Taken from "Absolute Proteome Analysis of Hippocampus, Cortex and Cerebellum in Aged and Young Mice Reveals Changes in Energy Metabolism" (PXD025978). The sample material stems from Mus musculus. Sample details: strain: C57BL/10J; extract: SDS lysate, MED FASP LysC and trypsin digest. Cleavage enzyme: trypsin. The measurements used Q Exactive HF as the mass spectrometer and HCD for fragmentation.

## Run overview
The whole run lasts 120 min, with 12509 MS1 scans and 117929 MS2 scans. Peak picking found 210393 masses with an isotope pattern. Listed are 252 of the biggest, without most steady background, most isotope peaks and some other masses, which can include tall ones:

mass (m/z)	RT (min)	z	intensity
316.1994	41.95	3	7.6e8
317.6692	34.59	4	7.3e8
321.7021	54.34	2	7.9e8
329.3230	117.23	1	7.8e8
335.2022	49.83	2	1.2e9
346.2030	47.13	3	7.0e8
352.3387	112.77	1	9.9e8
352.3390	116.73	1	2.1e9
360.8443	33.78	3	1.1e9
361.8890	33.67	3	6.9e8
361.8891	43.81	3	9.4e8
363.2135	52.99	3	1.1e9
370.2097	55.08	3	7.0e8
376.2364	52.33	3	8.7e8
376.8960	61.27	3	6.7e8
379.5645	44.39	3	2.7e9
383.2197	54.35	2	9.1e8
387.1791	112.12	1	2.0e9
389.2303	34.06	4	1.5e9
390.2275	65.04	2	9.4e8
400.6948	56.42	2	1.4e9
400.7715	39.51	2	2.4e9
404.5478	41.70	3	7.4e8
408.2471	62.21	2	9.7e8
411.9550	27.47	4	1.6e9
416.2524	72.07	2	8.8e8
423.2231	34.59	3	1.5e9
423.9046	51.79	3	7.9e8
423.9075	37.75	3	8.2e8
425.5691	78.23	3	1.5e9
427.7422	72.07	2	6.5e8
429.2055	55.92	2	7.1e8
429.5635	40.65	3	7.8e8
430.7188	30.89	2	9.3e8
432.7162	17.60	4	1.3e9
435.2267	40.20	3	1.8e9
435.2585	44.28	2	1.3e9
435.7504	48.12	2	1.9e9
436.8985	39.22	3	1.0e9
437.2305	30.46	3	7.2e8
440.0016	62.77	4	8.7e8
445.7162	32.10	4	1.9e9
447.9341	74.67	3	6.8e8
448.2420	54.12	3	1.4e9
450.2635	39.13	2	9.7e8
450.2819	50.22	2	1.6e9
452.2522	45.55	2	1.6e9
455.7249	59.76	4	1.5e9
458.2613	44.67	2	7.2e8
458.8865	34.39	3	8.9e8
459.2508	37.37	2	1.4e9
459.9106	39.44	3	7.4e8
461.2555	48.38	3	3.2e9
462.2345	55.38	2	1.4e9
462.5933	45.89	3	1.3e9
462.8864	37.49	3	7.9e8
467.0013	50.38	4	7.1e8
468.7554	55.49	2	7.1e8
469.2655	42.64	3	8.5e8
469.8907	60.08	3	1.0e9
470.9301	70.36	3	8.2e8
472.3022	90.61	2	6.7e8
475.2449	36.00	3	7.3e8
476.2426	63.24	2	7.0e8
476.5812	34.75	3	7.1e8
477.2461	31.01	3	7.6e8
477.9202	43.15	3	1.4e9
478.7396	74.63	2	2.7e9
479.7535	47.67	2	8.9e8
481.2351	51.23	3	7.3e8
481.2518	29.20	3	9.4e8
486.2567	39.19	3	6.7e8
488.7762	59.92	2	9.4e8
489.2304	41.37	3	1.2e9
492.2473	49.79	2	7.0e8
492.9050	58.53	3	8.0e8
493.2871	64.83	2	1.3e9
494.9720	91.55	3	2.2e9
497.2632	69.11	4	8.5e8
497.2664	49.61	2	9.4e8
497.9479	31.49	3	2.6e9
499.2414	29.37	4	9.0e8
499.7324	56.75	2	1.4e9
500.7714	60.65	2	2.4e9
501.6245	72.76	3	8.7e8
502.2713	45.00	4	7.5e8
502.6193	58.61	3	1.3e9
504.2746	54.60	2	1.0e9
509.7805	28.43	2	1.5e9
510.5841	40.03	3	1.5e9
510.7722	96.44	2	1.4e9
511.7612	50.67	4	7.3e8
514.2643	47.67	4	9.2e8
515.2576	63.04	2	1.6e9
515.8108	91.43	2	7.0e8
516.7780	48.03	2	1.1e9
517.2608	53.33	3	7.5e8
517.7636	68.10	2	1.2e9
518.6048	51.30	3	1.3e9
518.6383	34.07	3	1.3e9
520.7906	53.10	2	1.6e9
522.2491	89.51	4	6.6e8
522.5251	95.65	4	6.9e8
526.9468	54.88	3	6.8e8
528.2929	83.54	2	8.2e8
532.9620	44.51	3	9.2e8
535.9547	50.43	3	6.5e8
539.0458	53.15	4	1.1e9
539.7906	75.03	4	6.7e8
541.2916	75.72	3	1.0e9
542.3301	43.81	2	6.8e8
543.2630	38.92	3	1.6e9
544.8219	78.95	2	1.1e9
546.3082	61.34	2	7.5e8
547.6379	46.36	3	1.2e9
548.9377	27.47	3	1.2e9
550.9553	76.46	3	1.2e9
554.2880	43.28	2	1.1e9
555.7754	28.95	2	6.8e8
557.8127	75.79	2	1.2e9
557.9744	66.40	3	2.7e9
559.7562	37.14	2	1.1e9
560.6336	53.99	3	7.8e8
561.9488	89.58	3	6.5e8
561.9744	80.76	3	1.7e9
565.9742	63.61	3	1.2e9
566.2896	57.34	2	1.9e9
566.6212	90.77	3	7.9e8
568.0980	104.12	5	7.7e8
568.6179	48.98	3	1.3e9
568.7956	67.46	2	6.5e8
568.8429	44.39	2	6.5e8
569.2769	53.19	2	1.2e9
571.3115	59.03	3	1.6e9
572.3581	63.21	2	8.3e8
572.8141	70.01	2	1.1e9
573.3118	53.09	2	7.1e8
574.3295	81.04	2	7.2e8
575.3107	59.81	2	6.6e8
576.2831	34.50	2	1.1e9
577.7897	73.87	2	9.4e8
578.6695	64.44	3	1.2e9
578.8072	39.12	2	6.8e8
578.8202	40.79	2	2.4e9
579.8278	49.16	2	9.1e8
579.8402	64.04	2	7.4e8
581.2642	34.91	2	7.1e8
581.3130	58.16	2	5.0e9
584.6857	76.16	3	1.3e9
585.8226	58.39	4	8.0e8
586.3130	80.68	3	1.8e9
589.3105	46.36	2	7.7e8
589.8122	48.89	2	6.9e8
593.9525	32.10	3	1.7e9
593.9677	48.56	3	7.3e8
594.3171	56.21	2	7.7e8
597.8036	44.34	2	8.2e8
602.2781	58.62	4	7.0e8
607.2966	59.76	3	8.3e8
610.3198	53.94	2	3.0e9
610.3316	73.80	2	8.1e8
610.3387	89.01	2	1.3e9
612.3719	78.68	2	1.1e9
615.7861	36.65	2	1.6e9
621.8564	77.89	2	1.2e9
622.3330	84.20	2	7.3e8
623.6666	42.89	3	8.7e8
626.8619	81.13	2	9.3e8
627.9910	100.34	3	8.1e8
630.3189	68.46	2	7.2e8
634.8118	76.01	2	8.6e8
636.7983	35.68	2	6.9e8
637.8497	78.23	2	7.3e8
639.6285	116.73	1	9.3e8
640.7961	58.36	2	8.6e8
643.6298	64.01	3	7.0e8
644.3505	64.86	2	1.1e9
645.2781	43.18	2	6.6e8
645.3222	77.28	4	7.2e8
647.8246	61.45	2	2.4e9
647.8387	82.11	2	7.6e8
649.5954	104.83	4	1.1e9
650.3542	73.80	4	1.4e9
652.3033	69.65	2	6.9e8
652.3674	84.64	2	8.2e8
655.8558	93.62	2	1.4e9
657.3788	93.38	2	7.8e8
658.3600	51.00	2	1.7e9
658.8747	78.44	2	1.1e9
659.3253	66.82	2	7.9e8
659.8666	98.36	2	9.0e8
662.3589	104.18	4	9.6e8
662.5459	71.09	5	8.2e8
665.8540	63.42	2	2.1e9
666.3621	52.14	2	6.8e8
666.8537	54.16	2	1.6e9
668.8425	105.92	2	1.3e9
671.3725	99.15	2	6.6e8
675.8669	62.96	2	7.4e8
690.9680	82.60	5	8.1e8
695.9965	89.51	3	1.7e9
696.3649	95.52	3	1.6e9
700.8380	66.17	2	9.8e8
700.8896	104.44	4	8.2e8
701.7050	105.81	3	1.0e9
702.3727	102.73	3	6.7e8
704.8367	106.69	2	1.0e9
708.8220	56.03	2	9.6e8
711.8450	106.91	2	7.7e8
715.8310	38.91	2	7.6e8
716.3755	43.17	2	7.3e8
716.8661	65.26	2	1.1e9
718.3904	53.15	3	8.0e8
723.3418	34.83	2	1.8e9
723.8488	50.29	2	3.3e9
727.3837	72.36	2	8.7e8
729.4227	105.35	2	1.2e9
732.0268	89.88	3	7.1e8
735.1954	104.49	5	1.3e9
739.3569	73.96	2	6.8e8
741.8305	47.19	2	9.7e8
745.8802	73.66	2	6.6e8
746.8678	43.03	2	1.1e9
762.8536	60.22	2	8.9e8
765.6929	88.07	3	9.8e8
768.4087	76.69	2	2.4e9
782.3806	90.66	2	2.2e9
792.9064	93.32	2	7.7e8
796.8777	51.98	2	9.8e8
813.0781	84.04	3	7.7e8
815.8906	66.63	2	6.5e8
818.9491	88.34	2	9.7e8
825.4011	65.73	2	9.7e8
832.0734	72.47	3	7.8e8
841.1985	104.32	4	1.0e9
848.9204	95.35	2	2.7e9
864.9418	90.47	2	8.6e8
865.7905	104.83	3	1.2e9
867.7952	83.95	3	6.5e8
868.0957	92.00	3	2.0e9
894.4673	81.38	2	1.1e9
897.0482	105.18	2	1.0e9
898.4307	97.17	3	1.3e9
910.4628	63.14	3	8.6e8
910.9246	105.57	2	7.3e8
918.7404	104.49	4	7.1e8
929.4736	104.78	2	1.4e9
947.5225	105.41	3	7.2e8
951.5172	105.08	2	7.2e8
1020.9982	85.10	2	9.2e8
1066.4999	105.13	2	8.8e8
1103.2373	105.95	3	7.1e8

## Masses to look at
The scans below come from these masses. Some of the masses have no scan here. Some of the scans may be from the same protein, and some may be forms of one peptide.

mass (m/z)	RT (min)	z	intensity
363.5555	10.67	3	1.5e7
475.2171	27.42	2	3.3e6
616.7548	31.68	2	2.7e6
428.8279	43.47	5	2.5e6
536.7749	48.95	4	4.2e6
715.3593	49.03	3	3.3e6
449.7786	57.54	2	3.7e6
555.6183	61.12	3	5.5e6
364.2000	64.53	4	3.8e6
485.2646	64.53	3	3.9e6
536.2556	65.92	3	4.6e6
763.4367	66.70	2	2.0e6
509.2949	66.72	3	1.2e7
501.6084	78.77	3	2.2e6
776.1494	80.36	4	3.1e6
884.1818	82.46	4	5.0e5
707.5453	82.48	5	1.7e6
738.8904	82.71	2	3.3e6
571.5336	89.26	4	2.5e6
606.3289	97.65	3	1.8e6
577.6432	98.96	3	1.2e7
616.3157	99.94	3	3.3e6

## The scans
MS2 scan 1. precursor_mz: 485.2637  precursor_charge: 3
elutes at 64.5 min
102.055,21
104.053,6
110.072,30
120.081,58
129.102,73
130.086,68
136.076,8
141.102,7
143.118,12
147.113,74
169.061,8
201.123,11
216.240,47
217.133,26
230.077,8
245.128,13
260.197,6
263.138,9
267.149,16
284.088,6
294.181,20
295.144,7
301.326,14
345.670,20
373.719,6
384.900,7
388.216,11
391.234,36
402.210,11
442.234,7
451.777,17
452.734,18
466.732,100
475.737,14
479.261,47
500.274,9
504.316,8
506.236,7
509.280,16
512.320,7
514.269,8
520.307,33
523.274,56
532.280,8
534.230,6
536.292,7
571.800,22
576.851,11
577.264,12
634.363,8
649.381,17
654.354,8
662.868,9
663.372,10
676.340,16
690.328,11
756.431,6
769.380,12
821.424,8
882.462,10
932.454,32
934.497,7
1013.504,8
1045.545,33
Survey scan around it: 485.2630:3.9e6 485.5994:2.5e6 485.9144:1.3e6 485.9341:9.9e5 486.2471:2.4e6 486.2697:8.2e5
Peak annotations:
147.113 y1 +K
294.181 y2 +F
391.234 y3 +P
504.316 y4 +I
373.719 y6^2+ +IE
451.777 y7^2+ +R
520.307 y8^2+ +H
576.851 y9^2+ +L
384.900 y9^3+
634.363 y10^2+ +D
662.868 y11^2+ +G
821.424 b7
475.737 b8^2+ +E
532.280 b9^2+ +I
129.102 y1-H2O
130.086 y1-NH3
654.354 y11-NH3^2+
169.061 b2-H2O
284.088 b3-H2O
534.230 b5-H2O
690.328 b6-H2O
345.670 b6-H2O^2+
402.210 b7-H2O^2+
932.454 b8-H2O
466.732 b8-H2O^2+
1045.545 b9-H2O
523.274 b9-H2O^2+
571.800 b10-H2O^2+
102.055 a1
479.261 p-H2O^3+
217.133 int PF-CO
245.128 int PF
512.320 int RIEI
536.292 int HRIE
110.072 imm H
120.081 imm F
663.372 y11^2+ isotope
Proposed sequence: EGDLHRIEIPFK [near certain]

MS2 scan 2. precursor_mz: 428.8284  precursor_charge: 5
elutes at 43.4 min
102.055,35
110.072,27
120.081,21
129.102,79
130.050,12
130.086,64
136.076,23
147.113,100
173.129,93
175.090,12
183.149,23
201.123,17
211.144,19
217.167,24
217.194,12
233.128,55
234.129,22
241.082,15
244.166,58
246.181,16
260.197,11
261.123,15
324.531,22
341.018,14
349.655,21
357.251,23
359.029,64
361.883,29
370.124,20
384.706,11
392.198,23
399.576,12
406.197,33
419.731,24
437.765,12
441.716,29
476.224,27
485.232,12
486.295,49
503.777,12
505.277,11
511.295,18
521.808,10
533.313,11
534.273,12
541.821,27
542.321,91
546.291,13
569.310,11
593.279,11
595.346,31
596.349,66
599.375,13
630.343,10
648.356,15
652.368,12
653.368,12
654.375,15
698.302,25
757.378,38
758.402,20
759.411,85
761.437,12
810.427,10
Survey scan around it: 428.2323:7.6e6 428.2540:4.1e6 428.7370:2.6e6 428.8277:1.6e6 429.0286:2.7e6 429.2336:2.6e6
Peak annotations:
147.113 y1 +K
246.181 y2 +V
511.295 y4 +HQ
648.356 y5 +H
761.437 y6 +L
437.765 y7^2+ +L
486.295 y8^2+ +P
324.531 y8^3+
521.808 y9^2+ +A
698.302 b6
349.655 b6^2+
406.197 b7^2+ +I
441.716 b8^2+ +A
485.232 b9^2+ +S
129.102 y1-H2O
130.086 y1-NH3
476.224 b9-H2O^2+
102.055 imm E
110.072 imm H
Proposed sequence: DHRGTMIASEAPLLHHQVK [near certain]

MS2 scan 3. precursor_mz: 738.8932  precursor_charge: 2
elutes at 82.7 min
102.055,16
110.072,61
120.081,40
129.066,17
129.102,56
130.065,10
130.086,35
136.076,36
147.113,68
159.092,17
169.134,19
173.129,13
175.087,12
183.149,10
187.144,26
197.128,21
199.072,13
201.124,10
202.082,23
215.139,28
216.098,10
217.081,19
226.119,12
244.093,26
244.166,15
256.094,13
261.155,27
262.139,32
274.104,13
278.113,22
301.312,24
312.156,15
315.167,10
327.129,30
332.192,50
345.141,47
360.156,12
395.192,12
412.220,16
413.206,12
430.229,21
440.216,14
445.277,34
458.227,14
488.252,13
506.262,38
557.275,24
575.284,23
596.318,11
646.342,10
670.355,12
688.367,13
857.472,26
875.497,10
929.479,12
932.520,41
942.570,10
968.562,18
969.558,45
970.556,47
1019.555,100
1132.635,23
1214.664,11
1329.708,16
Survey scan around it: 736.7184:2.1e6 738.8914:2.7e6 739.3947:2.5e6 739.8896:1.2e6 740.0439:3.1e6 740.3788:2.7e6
Peak annotations:
147.113 y1 +K
261.155 y2 +N
332.192 y3 +A
445.277 y4 +I
875.497 y8
932.520 y9 +G
1019.555 y10 +S
1132.635 y11 +L
129.066 b2 +AG
244.093 b3 +D
345.141 b4 +T
458.227 b5 +L
129.102 y1-H2O
130.086 y1-NH3
315.167 y3-NH3
327.129 b4-H2O
440.216 b5-H2O
216.098 a3
430.229 a5
256.094 int GDT-H2O
274.104 int GDT
Proposed sequence: AGDTLSGTCLLIANK [near certain]

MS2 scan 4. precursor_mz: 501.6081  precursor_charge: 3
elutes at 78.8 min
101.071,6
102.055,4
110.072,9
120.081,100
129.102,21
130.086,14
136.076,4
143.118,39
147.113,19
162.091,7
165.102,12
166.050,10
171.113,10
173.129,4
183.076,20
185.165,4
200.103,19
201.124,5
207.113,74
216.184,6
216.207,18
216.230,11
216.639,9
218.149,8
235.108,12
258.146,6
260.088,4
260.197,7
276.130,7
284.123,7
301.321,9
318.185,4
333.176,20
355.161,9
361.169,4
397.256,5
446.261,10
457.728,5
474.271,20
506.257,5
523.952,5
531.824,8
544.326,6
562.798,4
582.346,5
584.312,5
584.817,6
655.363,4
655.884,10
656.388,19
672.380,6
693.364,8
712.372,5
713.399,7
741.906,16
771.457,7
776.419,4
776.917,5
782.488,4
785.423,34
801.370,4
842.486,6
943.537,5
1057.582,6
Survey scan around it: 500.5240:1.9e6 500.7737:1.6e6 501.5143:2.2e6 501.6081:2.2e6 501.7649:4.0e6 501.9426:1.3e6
Peak annotations:
147.113 y1 +K
260.197 y2 +L
397.256 y3 +H
544.326 y4 +F
672.380 y5 +Q
771.457 y6 +V
842.486 y7 +A
943.537 y8 +T
1057.582 y9 +N
171.113 b2 +GL
318.185 b3 +F
129.102 y1-H2O
130.086 y1-NH3
655.363 y5-NH3
584.312 y10-H2O^2+
584.817 y10-NH3^2+
143.118 a2
101.071 imm Q
110.072 imm H
120.081 imm F
Proposed sequence: GLFQNTAVQFHLK [near certain]

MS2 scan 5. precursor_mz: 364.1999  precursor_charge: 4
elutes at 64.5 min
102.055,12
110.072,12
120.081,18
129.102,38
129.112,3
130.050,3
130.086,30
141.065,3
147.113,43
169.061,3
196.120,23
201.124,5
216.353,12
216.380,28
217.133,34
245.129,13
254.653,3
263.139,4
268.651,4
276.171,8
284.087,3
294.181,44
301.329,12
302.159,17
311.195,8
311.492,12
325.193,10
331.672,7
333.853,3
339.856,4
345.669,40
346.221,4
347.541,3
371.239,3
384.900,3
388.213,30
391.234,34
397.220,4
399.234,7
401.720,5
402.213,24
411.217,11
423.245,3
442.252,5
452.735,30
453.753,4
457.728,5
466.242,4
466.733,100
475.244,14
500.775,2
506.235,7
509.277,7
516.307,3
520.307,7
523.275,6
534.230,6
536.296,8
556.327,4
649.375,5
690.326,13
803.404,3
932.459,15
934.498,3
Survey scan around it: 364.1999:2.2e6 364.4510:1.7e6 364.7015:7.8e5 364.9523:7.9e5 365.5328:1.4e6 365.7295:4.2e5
The same neutral mass as scan 1, in a different charge state and at about the same time. Shared peaks include that scan's y1, y2, y3, y8^2+ and y9^3+.
Peak annotations:
147.113 y1 +K
294.181 y2 +F
391.234 y3 +P
196.120 y3^2+
520.307 y8^2+
384.900 y9^3+ +L
423.245 y10^3+ +D
442.252 y11^3+ +G
411.217 b7^2+
129.102 y1-H2O
130.086 y1-NH3
276.171 y2-H2O
169.061 b2-H2O
284.087 b3-H2O
534.230 b5-H2O
690.326 b6-H2O
345.669 b6-H2O^2+
402.213 b7-H2O^2+
932.459 b8-H2O
466.733 b8-H2O^2+
523.275 b9-H2O^2+
102.055 a1
217.133 int PF-CO
245.129 int PF
399.234 int RIE
536.296 int HRIE
110.072 imm H
120.081 imm F
129.112 imm R
Proposed sequence: EGDLHRIEIPFK [near certain]

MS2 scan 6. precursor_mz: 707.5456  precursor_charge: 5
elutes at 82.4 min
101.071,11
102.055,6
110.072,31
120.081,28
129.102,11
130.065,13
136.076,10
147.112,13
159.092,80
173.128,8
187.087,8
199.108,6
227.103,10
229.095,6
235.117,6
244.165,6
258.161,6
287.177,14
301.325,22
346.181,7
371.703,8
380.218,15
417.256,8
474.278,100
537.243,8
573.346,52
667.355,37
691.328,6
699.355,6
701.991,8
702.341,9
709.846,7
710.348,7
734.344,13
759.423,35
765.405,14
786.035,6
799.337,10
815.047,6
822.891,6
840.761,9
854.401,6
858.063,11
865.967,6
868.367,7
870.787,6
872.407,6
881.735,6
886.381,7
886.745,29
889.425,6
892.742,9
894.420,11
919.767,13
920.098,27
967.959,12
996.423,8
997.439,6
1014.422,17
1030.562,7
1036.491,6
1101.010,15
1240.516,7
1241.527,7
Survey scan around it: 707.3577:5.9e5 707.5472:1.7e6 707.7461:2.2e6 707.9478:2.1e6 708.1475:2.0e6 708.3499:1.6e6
Peak annotations:
147.112 y1 +K
417.256 y4 +GRG
474.278 y5 +G
573.346 y6 +V
287.177 y6^2+
759.423 y7 +W
380.218 y7^2+
667.355 y13^2+
765.405 y21^3+
840.761 y23^3+ +PE
537.243 b5
799.337 b7 +DF
886.381 b8 +S
1014.422 b9 +Q
1240.516 b11 +PE
894.420 b16^2+
967.959 b17^2+ +F
1036.491 b18^2+ +H
691.328 b18^3+
1101.010 b19^2+ +E
734.344 b19^3+
892.742 b24^3+
129.102 y1-H2O
371.703 y7-NH3^2+
868.367 b8-H2O
996.423 b9-H2O
199.108 int PE-CO
227.103 int PE
235.117 int PH
101.071 imm Q
102.055 imm E
110.072 imm H
120.081 imm F
159.092 imm W
1241.527 b11 isotope
Proposed sequence: GQDHVDFSQPEPHTVLFHEPGSFSVWVGGRGK [very likely]

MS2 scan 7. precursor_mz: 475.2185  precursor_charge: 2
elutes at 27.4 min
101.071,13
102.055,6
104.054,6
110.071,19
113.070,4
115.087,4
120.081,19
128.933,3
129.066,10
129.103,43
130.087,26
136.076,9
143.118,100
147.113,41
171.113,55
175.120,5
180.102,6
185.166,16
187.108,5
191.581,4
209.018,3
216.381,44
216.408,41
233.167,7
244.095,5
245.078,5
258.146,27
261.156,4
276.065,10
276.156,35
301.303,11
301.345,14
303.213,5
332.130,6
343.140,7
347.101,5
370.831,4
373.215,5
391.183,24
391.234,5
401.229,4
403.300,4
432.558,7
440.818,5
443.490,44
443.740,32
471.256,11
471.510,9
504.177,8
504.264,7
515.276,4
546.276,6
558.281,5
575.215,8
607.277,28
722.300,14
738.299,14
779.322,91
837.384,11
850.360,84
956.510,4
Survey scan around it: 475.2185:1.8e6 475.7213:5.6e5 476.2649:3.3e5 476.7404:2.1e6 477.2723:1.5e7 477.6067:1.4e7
Peak annotations:
147.113 y1 +K
276.156 y2 +E
391.183 y3 +D
504.264 y4 +L
607.277 y5 +C
722.300 y6 +D
779.322 y7 +G
850.360 y8 +A
171.113 b2 +VA
129.103 y1-H2O
130.087 y1-NH3
258.146 y2-H2O
143.118 a2
101.071 int AG-CO
129.066 int AG
244.095 int AGD
245.078 int DE
276.065 int GDC
332.130 int DCL
347.101 int AGDC
102.055 imm E
Proposed sequence: VAGDCLDEK [near certain]

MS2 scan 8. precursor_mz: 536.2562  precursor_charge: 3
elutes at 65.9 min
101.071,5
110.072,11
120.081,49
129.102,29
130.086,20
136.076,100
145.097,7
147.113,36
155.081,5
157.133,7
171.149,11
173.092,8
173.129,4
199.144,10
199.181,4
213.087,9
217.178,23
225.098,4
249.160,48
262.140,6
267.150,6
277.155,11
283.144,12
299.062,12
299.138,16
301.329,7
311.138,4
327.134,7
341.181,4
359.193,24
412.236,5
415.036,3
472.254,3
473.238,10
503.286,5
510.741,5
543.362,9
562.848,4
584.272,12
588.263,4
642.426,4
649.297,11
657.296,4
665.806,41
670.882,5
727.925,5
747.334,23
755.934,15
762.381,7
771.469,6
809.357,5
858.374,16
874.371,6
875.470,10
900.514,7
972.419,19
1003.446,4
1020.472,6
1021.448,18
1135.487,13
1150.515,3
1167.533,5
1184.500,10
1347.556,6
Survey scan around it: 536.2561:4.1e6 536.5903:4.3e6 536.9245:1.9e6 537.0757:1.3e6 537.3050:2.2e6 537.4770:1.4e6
Peak annotations:
147.113 y1 +K
262.140 y2 +D
359.193 y3 +P
473.238 y4 +N
588.263 y5 +D
1020.472 y8 +FRE
510.741 y8^2+
1167.533 y9 +F
584.272 y9^2+
665.806 y10^2+ +Y
747.334 y11^2+ +Y
277.155 b2 +IY
129.102 y1-H2O
130.086 y1-NH3
341.181 y3-H2O
1003.446 y8-NH3
1150.515 y9-NH3
657.296 y10-NH3^2+
249.160 a2
213.087 int PD
283.144 int YF-CO
299.138 int YY-CO
311.138 int YF
327.134 int YY
120.081 imm F
136.076 imm Y
Proposed sequence: IYYFFREDNPDK [near certain]

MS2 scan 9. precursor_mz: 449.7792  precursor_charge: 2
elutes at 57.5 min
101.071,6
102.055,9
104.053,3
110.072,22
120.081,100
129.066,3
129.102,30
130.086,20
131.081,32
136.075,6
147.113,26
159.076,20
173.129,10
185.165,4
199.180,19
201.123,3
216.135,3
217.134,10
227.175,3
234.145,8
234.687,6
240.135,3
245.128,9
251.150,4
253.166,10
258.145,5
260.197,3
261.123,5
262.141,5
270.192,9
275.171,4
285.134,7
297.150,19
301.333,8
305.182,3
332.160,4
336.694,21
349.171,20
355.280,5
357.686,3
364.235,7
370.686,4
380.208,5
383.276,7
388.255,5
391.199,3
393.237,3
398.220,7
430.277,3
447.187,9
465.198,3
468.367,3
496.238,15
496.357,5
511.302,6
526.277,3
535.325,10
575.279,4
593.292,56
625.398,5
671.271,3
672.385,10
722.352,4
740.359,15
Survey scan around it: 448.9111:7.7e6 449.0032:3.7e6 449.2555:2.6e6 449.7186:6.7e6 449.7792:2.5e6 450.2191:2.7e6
Peak annotations:
147.113 y1 +K
275.171 y2 +Q
388.255 y3 +I
535.325 y4 +F
672.385 y5 +H
336.694 y5^2+
393.237 y6^2+ +L
227.175 b2 +LL
364.235 b3 +H
511.302 b4 +F
129.102 y1-H2O
130.086 y1-NH3
258.145 y2-NH3
199.180 a2
398.220 int LHF
526.277 int HFIQ
101.071 imm Q
110.072 imm H
120.081 imm F
Proposed sequence: LLHFIQK [very likely]; LIHFLQK [long shot]
The sequence fits with Ile and with Leu.

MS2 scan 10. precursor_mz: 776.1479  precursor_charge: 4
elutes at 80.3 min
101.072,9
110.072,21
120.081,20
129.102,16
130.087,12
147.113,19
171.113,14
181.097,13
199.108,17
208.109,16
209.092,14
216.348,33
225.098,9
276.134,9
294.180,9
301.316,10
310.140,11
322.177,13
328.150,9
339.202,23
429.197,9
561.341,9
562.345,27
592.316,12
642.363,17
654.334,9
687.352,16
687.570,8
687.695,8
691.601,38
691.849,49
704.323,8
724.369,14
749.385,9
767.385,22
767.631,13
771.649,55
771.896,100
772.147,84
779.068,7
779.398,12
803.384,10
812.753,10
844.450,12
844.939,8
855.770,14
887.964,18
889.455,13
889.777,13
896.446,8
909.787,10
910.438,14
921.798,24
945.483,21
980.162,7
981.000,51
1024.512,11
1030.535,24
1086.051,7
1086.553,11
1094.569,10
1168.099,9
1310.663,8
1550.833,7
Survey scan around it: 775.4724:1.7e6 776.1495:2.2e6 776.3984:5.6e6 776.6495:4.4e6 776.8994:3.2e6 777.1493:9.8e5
Peak annotations:
147.113 y1 +K
642.363 y6
1550.833 y14
844.450 y15^2+ +H
887.964 y16^2+ +S
592.316 y16^3+
945.483 y17^2+ +D
981.000 y18^2+ +A
654.334 y18^3+
1030.535 y19^2+ +V
687.352 y19^3+
1094.569 y20^2+ +Q
1168.099 y21^2+ +F
779.068 y21^3+
812.753 y22^3+ +T
855.770 y23^3+ +E
889.455 y24^3+ +T
921.798 y25^3+ +P
691.601 y25^4+
339.202 b3 +QPI
767.385 b7
129.102 y1-H2O
130.087 y1-NH3
1086.051 y20-NH3^2+
208.109 b2-H2O
209.092 b2-NH3
322.177 b3-NH3
749.385 b7-H2O
896.446 b8-H2O
1024.512 b9-H2O
101.072 a1
771.649 p-H2O^4+
771.896 p-NH3^4+
171.113 int VA
181.097 int PT-H2O
199.108 int PT
225.098 int SH
276.134 int FQ
310.140 int PTE-H2O
328.150 int PTE
429.197 int PTET
704.323 int PTETFQ
110.072 imm H
120.081 imm F
691.849 y25^4+ isotope
772.147 p-NH3^4+ isotope
779.398 y21^3+ isotope
1086.553 y20-NH3^2+ isotope
Proposed sequence: QPIPTETFQVADSHPEVAQRVEPMGPLK [near certain]

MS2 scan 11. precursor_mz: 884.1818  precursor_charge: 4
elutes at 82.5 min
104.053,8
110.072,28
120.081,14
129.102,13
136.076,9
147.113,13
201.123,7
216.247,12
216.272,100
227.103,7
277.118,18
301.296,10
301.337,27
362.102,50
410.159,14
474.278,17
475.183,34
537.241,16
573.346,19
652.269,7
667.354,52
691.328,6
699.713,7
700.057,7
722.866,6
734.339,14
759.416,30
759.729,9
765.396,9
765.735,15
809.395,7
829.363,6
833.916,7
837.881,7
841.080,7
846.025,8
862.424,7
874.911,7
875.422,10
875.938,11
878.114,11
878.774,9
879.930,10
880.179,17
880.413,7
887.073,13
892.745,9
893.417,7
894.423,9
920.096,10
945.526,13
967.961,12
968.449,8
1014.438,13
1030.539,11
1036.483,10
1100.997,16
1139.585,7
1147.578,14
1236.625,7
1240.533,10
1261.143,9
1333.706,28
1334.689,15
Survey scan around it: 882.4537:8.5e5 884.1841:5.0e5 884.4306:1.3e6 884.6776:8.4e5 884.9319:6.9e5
Same neutral mass as scan 6, at another charge and at about the same time. Shared peaks include that scan's b19^3+, b24^3+, y1, y5, y6, y7, y13^2+ and y21^3+.
Peak annotations:
147.113 y1 +K
474.278 y5
573.346 y6 +V
759.416 y7 +W
945.526 y9 +SV
1333.706 y13
667.354 y13^2+
1030.539 y19^2+
1147.578 y21^2+ +PH
765.396 y21^3+
537.241 b5
652.269 b6 +D
1014.438 b9 +FSQ
1240.533 b11 +PE
837.881 b15^2+
894.423 b16^2+ +L
967.961 b17^2+ +F
1036.483 b18^2+ +H
691.328 b18^3+
1100.997 b19^2+ +E
734.339 b19^3+
892.745 b24^3+
129.102 y1-H2O
722.866 y14-H2O^2+
829.363 b15-NH3^2+
879.930 p-NH3^4+
201.123 int TV
227.103 int PE
110.072 imm H
120.081 imm F
765.735 y21^3+ isotope
880.179 p-NH3^4+ isotope
Proposed sequence: GQDHVDFSQPEPHTVLFHEPGSFSVWVGGRGK [near certain]

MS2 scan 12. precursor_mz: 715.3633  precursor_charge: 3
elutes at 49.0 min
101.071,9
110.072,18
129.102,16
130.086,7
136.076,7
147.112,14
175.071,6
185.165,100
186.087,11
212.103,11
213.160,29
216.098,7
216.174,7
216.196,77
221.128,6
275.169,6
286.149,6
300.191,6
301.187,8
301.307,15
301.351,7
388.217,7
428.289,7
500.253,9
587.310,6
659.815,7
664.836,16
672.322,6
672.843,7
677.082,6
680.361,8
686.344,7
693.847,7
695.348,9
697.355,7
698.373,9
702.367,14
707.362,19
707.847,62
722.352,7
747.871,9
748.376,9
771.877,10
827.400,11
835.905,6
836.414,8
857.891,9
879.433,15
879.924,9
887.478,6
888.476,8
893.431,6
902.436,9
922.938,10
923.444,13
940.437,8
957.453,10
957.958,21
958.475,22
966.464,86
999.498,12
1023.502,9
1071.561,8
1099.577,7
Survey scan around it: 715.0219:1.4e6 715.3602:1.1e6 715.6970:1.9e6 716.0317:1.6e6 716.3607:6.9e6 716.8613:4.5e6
Peak annotations:
147.112 y1 +K
958.475 y8
1071.561 y9 +I
664.836 y11^2+ +QE
722.352 y12^2+ +D
771.877 y13^2+ +V
835.905 y14^2+ +Q
879.433 y15^2+ +S
922.938 y16^2+ +S
966.464 y17^2+ +S
213.160 b2 +VI
300.191 b3 +S
999.498 b18^2+
129.102 y1-H2O
130.086 y1-NH3
827.400 y14-NH3^2+
957.453 y17-H2O^2+
957.958 y17-NH3^2+
185.165 a2
175.071 int SS
216.098 int SQ
101.071 imm Q
110.072 imm H
836.414 y14^2+ isotope
923.444 y16^2+ isotope
Proposed sequence: VISSSQVDQEIGFNRHEAK [near certain]

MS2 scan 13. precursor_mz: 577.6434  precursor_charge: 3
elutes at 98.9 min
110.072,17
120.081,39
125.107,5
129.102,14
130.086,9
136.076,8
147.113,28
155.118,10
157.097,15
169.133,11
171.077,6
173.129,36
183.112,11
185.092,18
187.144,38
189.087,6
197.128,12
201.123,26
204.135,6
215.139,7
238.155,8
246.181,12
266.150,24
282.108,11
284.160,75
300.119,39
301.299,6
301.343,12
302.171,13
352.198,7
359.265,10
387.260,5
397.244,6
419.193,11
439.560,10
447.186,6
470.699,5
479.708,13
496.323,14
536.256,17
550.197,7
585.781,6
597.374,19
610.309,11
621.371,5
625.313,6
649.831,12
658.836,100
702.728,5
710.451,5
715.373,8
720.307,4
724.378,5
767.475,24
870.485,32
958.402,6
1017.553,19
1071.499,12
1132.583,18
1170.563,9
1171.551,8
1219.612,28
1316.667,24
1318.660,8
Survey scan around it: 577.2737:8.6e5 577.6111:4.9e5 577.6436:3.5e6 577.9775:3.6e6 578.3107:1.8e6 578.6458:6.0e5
Peak annotations:
147.113 y1 +K
246.181 y2 +V
359.265 y3 +L
496.323 y4 +H
597.374 y5 +T
710.451 y6 +L
767.475 y7 +G
870.485 y8 +C
1017.553 y9 +F
1132.583 y10 +D
1219.612 y11 +S
610.309 y11^2+
1316.667 y12 +P
658.836 y12^2+
715.373 y13^2+ +L
201.123 b2 +LS
302.171 b3 +T
129.102 y1-H2O
130.086 y1-NH3
649.831 y12-H2O^2+
183.112 b2-H2O
284.160 b3-H2O
397.244 b4-H2O
173.129 a2
157.097 int PS-CO
171.077 int ST-H2O
185.092 int PS
187.144 int TL-CO
189.087 int ST
197.128 int TL-H2O
215.139 int TL
282.108 int PSD-H2O
300.119 int PSD
352.198 int LTH
447.186 int PSDF
550.197 int PSDFC
110.072 imm H
120.081 imm F
Proposed sequence: LSTLPSDFCGLTHLVK [near certain]

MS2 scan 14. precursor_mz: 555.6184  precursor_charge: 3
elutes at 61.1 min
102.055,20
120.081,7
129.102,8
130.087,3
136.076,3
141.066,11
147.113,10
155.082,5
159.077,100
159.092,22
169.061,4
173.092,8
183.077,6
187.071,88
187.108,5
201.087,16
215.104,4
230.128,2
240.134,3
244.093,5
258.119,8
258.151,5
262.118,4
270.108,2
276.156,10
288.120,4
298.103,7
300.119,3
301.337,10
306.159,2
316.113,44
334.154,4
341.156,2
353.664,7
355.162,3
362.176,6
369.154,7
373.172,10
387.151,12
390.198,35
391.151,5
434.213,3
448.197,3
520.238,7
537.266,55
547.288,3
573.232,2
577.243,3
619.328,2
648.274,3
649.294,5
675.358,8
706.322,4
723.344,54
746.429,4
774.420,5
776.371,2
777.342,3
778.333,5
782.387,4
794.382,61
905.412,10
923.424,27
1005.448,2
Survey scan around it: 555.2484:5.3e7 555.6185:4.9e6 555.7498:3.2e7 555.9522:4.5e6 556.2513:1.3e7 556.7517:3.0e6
Peak annotations:
147.113 y1 +K
649.294 y6
778.333 y7 +E
434.213 b3 +RYN
547.288 b4 +L
675.358 b5 +Q
774.420 b6 +V
129.102 y1-H2O
130.087 y1-NH3
746.429 a6
102.055 imm E
136.076 imm Y
Proposed sequence: RYNLQVLEAEGNMK [very likely]

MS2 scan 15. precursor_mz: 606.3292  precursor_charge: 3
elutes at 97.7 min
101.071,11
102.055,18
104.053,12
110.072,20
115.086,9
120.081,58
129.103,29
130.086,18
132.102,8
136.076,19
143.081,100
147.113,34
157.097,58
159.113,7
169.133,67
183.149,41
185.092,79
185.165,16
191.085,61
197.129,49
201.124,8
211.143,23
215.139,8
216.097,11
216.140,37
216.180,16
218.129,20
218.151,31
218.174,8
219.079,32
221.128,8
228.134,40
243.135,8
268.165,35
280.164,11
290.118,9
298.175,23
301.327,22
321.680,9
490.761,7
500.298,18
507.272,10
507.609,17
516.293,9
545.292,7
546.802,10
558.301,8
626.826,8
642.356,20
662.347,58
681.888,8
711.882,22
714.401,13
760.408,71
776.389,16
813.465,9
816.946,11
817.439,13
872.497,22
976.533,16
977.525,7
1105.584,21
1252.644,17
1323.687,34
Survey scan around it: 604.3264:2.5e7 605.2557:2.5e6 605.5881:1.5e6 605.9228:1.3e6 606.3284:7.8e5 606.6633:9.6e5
Peak annotations:
147.113 y1 +K
218.151 y2 +A
558.301 y5 +WGP
714.401 y6 +R
813.465 y7 +V
976.533 y8 +Y
1105.584 y9 +E
1252.644 y10 +F
626.826 y10^2+
1323.687 y11 +A
662.347 y11^2+
711.882 y12^2+ +V
760.408 y13^2+ +P
507.272 y13^3+
816.946 y14^2+ +L
185.092 b2 +SP
298.175 b3 +L
129.103 y1-H2O
130.086 y1-NH3
201.124 y2-NH3
280.164 b3-H2O
157.097 a2
169.133 int PV-CO
183.149 int PL-CO
197.129 int PV
211.143 int PL
268.165 int PVA
102.055 imm E
120.081 imm F
136.076 imm Y
507.609 y13^3+ isotope
Proposed sequence: SPLPVAFEYVRWGPAK [near certain]

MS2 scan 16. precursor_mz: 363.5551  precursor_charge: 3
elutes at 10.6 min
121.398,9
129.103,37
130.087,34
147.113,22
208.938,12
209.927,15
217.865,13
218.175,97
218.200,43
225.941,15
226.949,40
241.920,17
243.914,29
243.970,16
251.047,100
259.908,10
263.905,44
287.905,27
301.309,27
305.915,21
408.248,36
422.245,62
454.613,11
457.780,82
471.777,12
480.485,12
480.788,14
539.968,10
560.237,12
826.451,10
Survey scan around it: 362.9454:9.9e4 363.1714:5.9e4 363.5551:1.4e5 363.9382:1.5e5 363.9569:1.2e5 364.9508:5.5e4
Peak annotations: none
Proposed sequence: unknown

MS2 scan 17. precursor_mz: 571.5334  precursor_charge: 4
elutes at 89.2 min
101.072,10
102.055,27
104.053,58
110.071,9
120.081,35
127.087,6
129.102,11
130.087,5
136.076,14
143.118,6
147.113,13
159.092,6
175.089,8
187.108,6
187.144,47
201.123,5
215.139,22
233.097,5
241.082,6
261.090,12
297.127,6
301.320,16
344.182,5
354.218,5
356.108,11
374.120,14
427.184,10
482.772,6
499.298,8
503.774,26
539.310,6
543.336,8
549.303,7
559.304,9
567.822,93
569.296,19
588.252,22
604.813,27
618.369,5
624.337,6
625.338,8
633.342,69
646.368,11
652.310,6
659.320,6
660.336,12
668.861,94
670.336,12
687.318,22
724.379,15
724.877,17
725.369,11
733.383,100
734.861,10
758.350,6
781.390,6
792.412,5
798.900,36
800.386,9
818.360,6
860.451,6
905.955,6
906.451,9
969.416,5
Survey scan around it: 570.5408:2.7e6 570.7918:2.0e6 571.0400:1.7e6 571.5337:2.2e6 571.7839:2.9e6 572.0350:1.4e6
Peak annotations:
147.113 y1 +K
354.218 y5^2+
482.772 y7^2+ +QE
539.310 y8^2+ +I
567.822 y9^2+ +G
633.342 y10^2+ +M
668.861 y11^2+ +A
733.383 y12^2+ +E
798.900 y13^2+ +M
905.955 y15^2+ +DV
215.139 b2 +TL
344.182 b3 +E
588.252 b5 +ED
687.318 b6 +V
818.360 b7 +M
129.102 y1-H2O
130.087 y1-NH3
559.304 y9-NH3^2+
624.337 y10-H2O^2+
724.379 y12-H2O^2+
187.144 a2
659.320 a6
233.097 int ME-CO
261.090 int ME
356.108 int EED-H2O
374.120 int EED
101.072 imm Q
102.055 imm E
104.053 imm M
120.081 imm F
724.877 y12-H2O^2+ isotope
906.451 y15^2+ isotope
Proposed sequence: TLEEDVMEAMGIQETRRFK [near certain]

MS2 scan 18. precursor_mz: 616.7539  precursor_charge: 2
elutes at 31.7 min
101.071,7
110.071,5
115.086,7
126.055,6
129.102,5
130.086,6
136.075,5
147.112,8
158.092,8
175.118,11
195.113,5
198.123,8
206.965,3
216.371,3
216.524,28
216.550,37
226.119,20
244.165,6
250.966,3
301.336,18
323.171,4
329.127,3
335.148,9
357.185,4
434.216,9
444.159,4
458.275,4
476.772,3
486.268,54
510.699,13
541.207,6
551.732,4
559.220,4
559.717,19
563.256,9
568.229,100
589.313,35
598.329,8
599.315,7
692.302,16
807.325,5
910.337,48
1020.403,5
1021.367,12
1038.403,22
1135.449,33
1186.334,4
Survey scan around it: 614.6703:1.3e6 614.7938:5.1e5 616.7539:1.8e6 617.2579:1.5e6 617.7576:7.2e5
Peak annotations:
175.118 y1 +R
335.148 y3 +CG
434.216 y4 +V
563.256 y5 +E
692.302 y6 +E
807.325 y7 +D
910.337 y8 +C
1038.403 y9 +Q
1135.449 y10 +P
568.229 y10^2+
195.113 b2 +PP
323.171 b3 +Q
541.207 b5 +CD
158.092 y1-NH3
1021.367 y9-NH3
510.699 y9-H2O^2+
559.220 y10-H2O^2+
559.717 y10-NH3^2+
198.123 int PQ-CO
226.119 int PQ
329.127 int PQC
101.071 imm Q
Proposed sequence: PPQCDEEVCGR [near certain]

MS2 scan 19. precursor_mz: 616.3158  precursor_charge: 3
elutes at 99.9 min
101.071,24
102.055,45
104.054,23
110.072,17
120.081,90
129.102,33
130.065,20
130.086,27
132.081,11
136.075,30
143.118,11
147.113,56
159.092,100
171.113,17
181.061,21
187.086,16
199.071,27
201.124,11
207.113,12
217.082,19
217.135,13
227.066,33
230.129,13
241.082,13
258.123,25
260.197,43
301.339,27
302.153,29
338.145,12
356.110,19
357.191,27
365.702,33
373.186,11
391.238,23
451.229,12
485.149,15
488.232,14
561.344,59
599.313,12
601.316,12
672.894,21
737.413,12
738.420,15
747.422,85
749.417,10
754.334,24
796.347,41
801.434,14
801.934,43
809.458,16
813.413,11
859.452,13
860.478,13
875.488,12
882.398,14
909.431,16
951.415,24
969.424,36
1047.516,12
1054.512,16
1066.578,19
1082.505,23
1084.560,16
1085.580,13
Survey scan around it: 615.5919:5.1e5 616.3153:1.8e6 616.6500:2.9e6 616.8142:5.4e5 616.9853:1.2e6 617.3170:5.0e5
Peak annotations:
147.113 y1 +K
260.197 y2 +I
391.238 y3 +M
561.344 y5 +GL
747.422 y6 +W
672.894 y11^2+
737.413 y12^2+ +E
801.934 y13^2+ +E
859.452 y14^2+ +D
129.102 y1-H2O
130.086 y1-NH3
365.702 y6-NH3^2+
227.066 b2-H2O
356.110 b3-H2O
485.149 b4-H2O
754.334 b6-H2O
882.398 b7-H2O
969.424 b8-H2O
1082.505 b9-H2O
102.055 a1
217.082 a2
143.118 int GL-CO
171.113 int GL
201.124 int SL
302.153 int GLM
357.191 int LWG
488.232 int WGLM
101.071 imm Q
104.054 imm M
159.092 imm W
Proposed sequence: EDEELRQSLWGLMIK [near certain]

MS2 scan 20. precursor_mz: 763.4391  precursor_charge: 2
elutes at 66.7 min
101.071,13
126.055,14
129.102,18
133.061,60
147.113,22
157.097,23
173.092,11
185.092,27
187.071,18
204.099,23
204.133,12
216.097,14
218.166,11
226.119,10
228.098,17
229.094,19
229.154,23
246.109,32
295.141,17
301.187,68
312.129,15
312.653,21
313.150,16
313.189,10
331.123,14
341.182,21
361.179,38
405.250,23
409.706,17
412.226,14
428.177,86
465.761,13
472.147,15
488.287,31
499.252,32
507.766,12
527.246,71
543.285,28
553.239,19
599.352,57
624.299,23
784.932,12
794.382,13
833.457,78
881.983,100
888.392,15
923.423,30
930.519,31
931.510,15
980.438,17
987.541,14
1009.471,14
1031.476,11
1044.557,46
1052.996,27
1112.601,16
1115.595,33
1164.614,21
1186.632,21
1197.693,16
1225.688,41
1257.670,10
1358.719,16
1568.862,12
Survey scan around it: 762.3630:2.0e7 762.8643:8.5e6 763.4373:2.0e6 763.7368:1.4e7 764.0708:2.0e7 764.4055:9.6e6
Peak annotations:
147.113 y1 +K
204.133 y2 +G
301.187 y3 +P
1112.601 b10
1225.688 b11 +I
129.102 y1-H2O
1197.693 a11
Proposed sequence: SNNLTDRIVVIPGK [very likely]

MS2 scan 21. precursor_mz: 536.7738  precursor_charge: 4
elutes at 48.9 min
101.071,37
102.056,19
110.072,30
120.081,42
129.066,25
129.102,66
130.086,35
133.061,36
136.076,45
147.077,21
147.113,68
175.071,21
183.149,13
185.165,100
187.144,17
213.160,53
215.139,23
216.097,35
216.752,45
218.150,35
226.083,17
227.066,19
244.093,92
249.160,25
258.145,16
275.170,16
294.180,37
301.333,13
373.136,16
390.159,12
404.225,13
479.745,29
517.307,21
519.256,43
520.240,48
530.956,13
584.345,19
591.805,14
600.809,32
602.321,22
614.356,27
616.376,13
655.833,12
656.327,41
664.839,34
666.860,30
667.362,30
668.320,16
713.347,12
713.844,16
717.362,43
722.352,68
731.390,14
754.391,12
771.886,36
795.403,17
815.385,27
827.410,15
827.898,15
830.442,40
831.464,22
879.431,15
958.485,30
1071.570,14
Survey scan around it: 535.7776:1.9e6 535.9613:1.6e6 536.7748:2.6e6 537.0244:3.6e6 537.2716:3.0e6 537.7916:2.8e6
The same neutral mass as scan 12, at another charge and at about the same time. Shared peaks include that scan's b2, y1, y8, y9, y11^2+, y12^2+, y13^2+ and y15^2+.
Peak annotations:
147.113 y1 +K
218.150 y2 +A
754.391 y6
958.485 y8 +GF
479.745 y8^2+
1071.570 y9 +I
600.809 y10^2+ +E
664.839 y11^2+ +Q
722.352 y12^2+ +D
771.886 y13^2+ +V
879.431 y15^2+ +SQ
213.160 b2 +VI
129.102 y1-H2O
130.086 y1-NH3
591.805 y10-H2O^2+
655.833 y11-H2O^2+
656.327 y11-NH3^2+
713.347 y12-H2O^2+
713.844 y12-NH3^2+
185.165 a2
147.077 int SS-CO
175.071 int SS
216.097 int SQ
244.093 int DQ
373.136 int DQE
390.159 int SSSQ
101.071 imm Q
102.056 imm E
110.072 imm H
120.081 imm F
Proposed sequence: VISSSQVDQEIGFNRHEAK [near certain]

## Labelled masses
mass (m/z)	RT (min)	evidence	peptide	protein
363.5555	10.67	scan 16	no label	-
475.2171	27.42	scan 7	VAGDCLDEK	Lrrc59
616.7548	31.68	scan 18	PPQCDEEVCGR	Prxl2b
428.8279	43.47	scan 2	DHRGTMIASEAPLLHHQVK	Mrpl24
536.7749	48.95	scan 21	VISSSQVDQEIGFNRHEAK	Pja2
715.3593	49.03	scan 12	VISSSQVDQEIGFNRHEAK	Pja2
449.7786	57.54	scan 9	LLHFIQK	Prxl2b (or a close relative)
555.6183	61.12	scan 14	RYNLQVLEAEGNMK	Flad1
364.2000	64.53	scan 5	EGDLHRIEIPFK	Carm1
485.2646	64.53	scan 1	EGDLHRIEIPFK	Carm1
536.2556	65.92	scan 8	IYYFFREDNPDK	Sema7a
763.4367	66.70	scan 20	SNNLTDRIVVIPGK	Carm1
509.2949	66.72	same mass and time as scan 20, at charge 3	SNNLTDRIVVIPGK	Carm1
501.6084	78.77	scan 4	GLFQNTAVQFHLK	Flad1
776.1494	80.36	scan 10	QPIPTETFQVADSHPEVAQRVEPMGPLK	Sema7a
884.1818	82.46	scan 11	GQDHVDFSQPEPHTVLFHEPGSFSVWVGGRGK	Sema7a
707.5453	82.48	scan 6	GQDHVDFSQPEPHTVLFHEPGSFSVWVGGRGK	Sema7a
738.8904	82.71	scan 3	AGDTLSGTCLLIANK	Carm1
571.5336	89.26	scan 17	TLEEDVMEAMGIQETRRFK	Mrpl24
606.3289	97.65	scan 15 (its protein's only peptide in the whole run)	SPLPVAFEYVRWGPAK	Atrc2 (rests on one peptide)
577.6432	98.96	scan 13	LSTLPSDFCGLTHLVK	Lrrc59
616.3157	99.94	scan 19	EDEELRQSLWGLMIK	Eif2b5

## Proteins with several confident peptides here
- Scans 1, 3, 5 and 20: 3 peptides of Histone-arginine methyltransferase CARM1 (Carm1, Q9WVG6). These scans cover residues 229-242, 365-376 and 431-445 of its 608 residues.
- Scans 2 and 17: 2 peptides of Large ribosomal subunit protein uL24m (Mrpl24, Q9CQ06). These scans cover residues 103-121 and 193-211 of its 216 residues.
- Scans 4 and 14: 2 peptides of FAD synthase (Flad1, Q8R123). These scans cover residues 175-187 and 360-373 of its 492 residues.
- Scans 6, 8, 10 and 11: 3 peptides of Semaphorin-7A (Sema7a, Q9QUR8). These scans cover residues 60-91, 238-249 and 369-396 of its 664 residues.
- Scans 7 and 13: 2 peptides of Leucine-rich repeat-containing protein 59 (Lrrc59, Q922Q8). These scans cover residues 51-66 and 127-135 of its 307 residues.
- Scans 9 and 18: 2 peptides of Prostamide/prostaglandin F synthase (Prxl2b, Q9DB60). These scans cover residues 159-165 and 191-201 of its 201 residues. 1 of the peptides could also come from a close relative.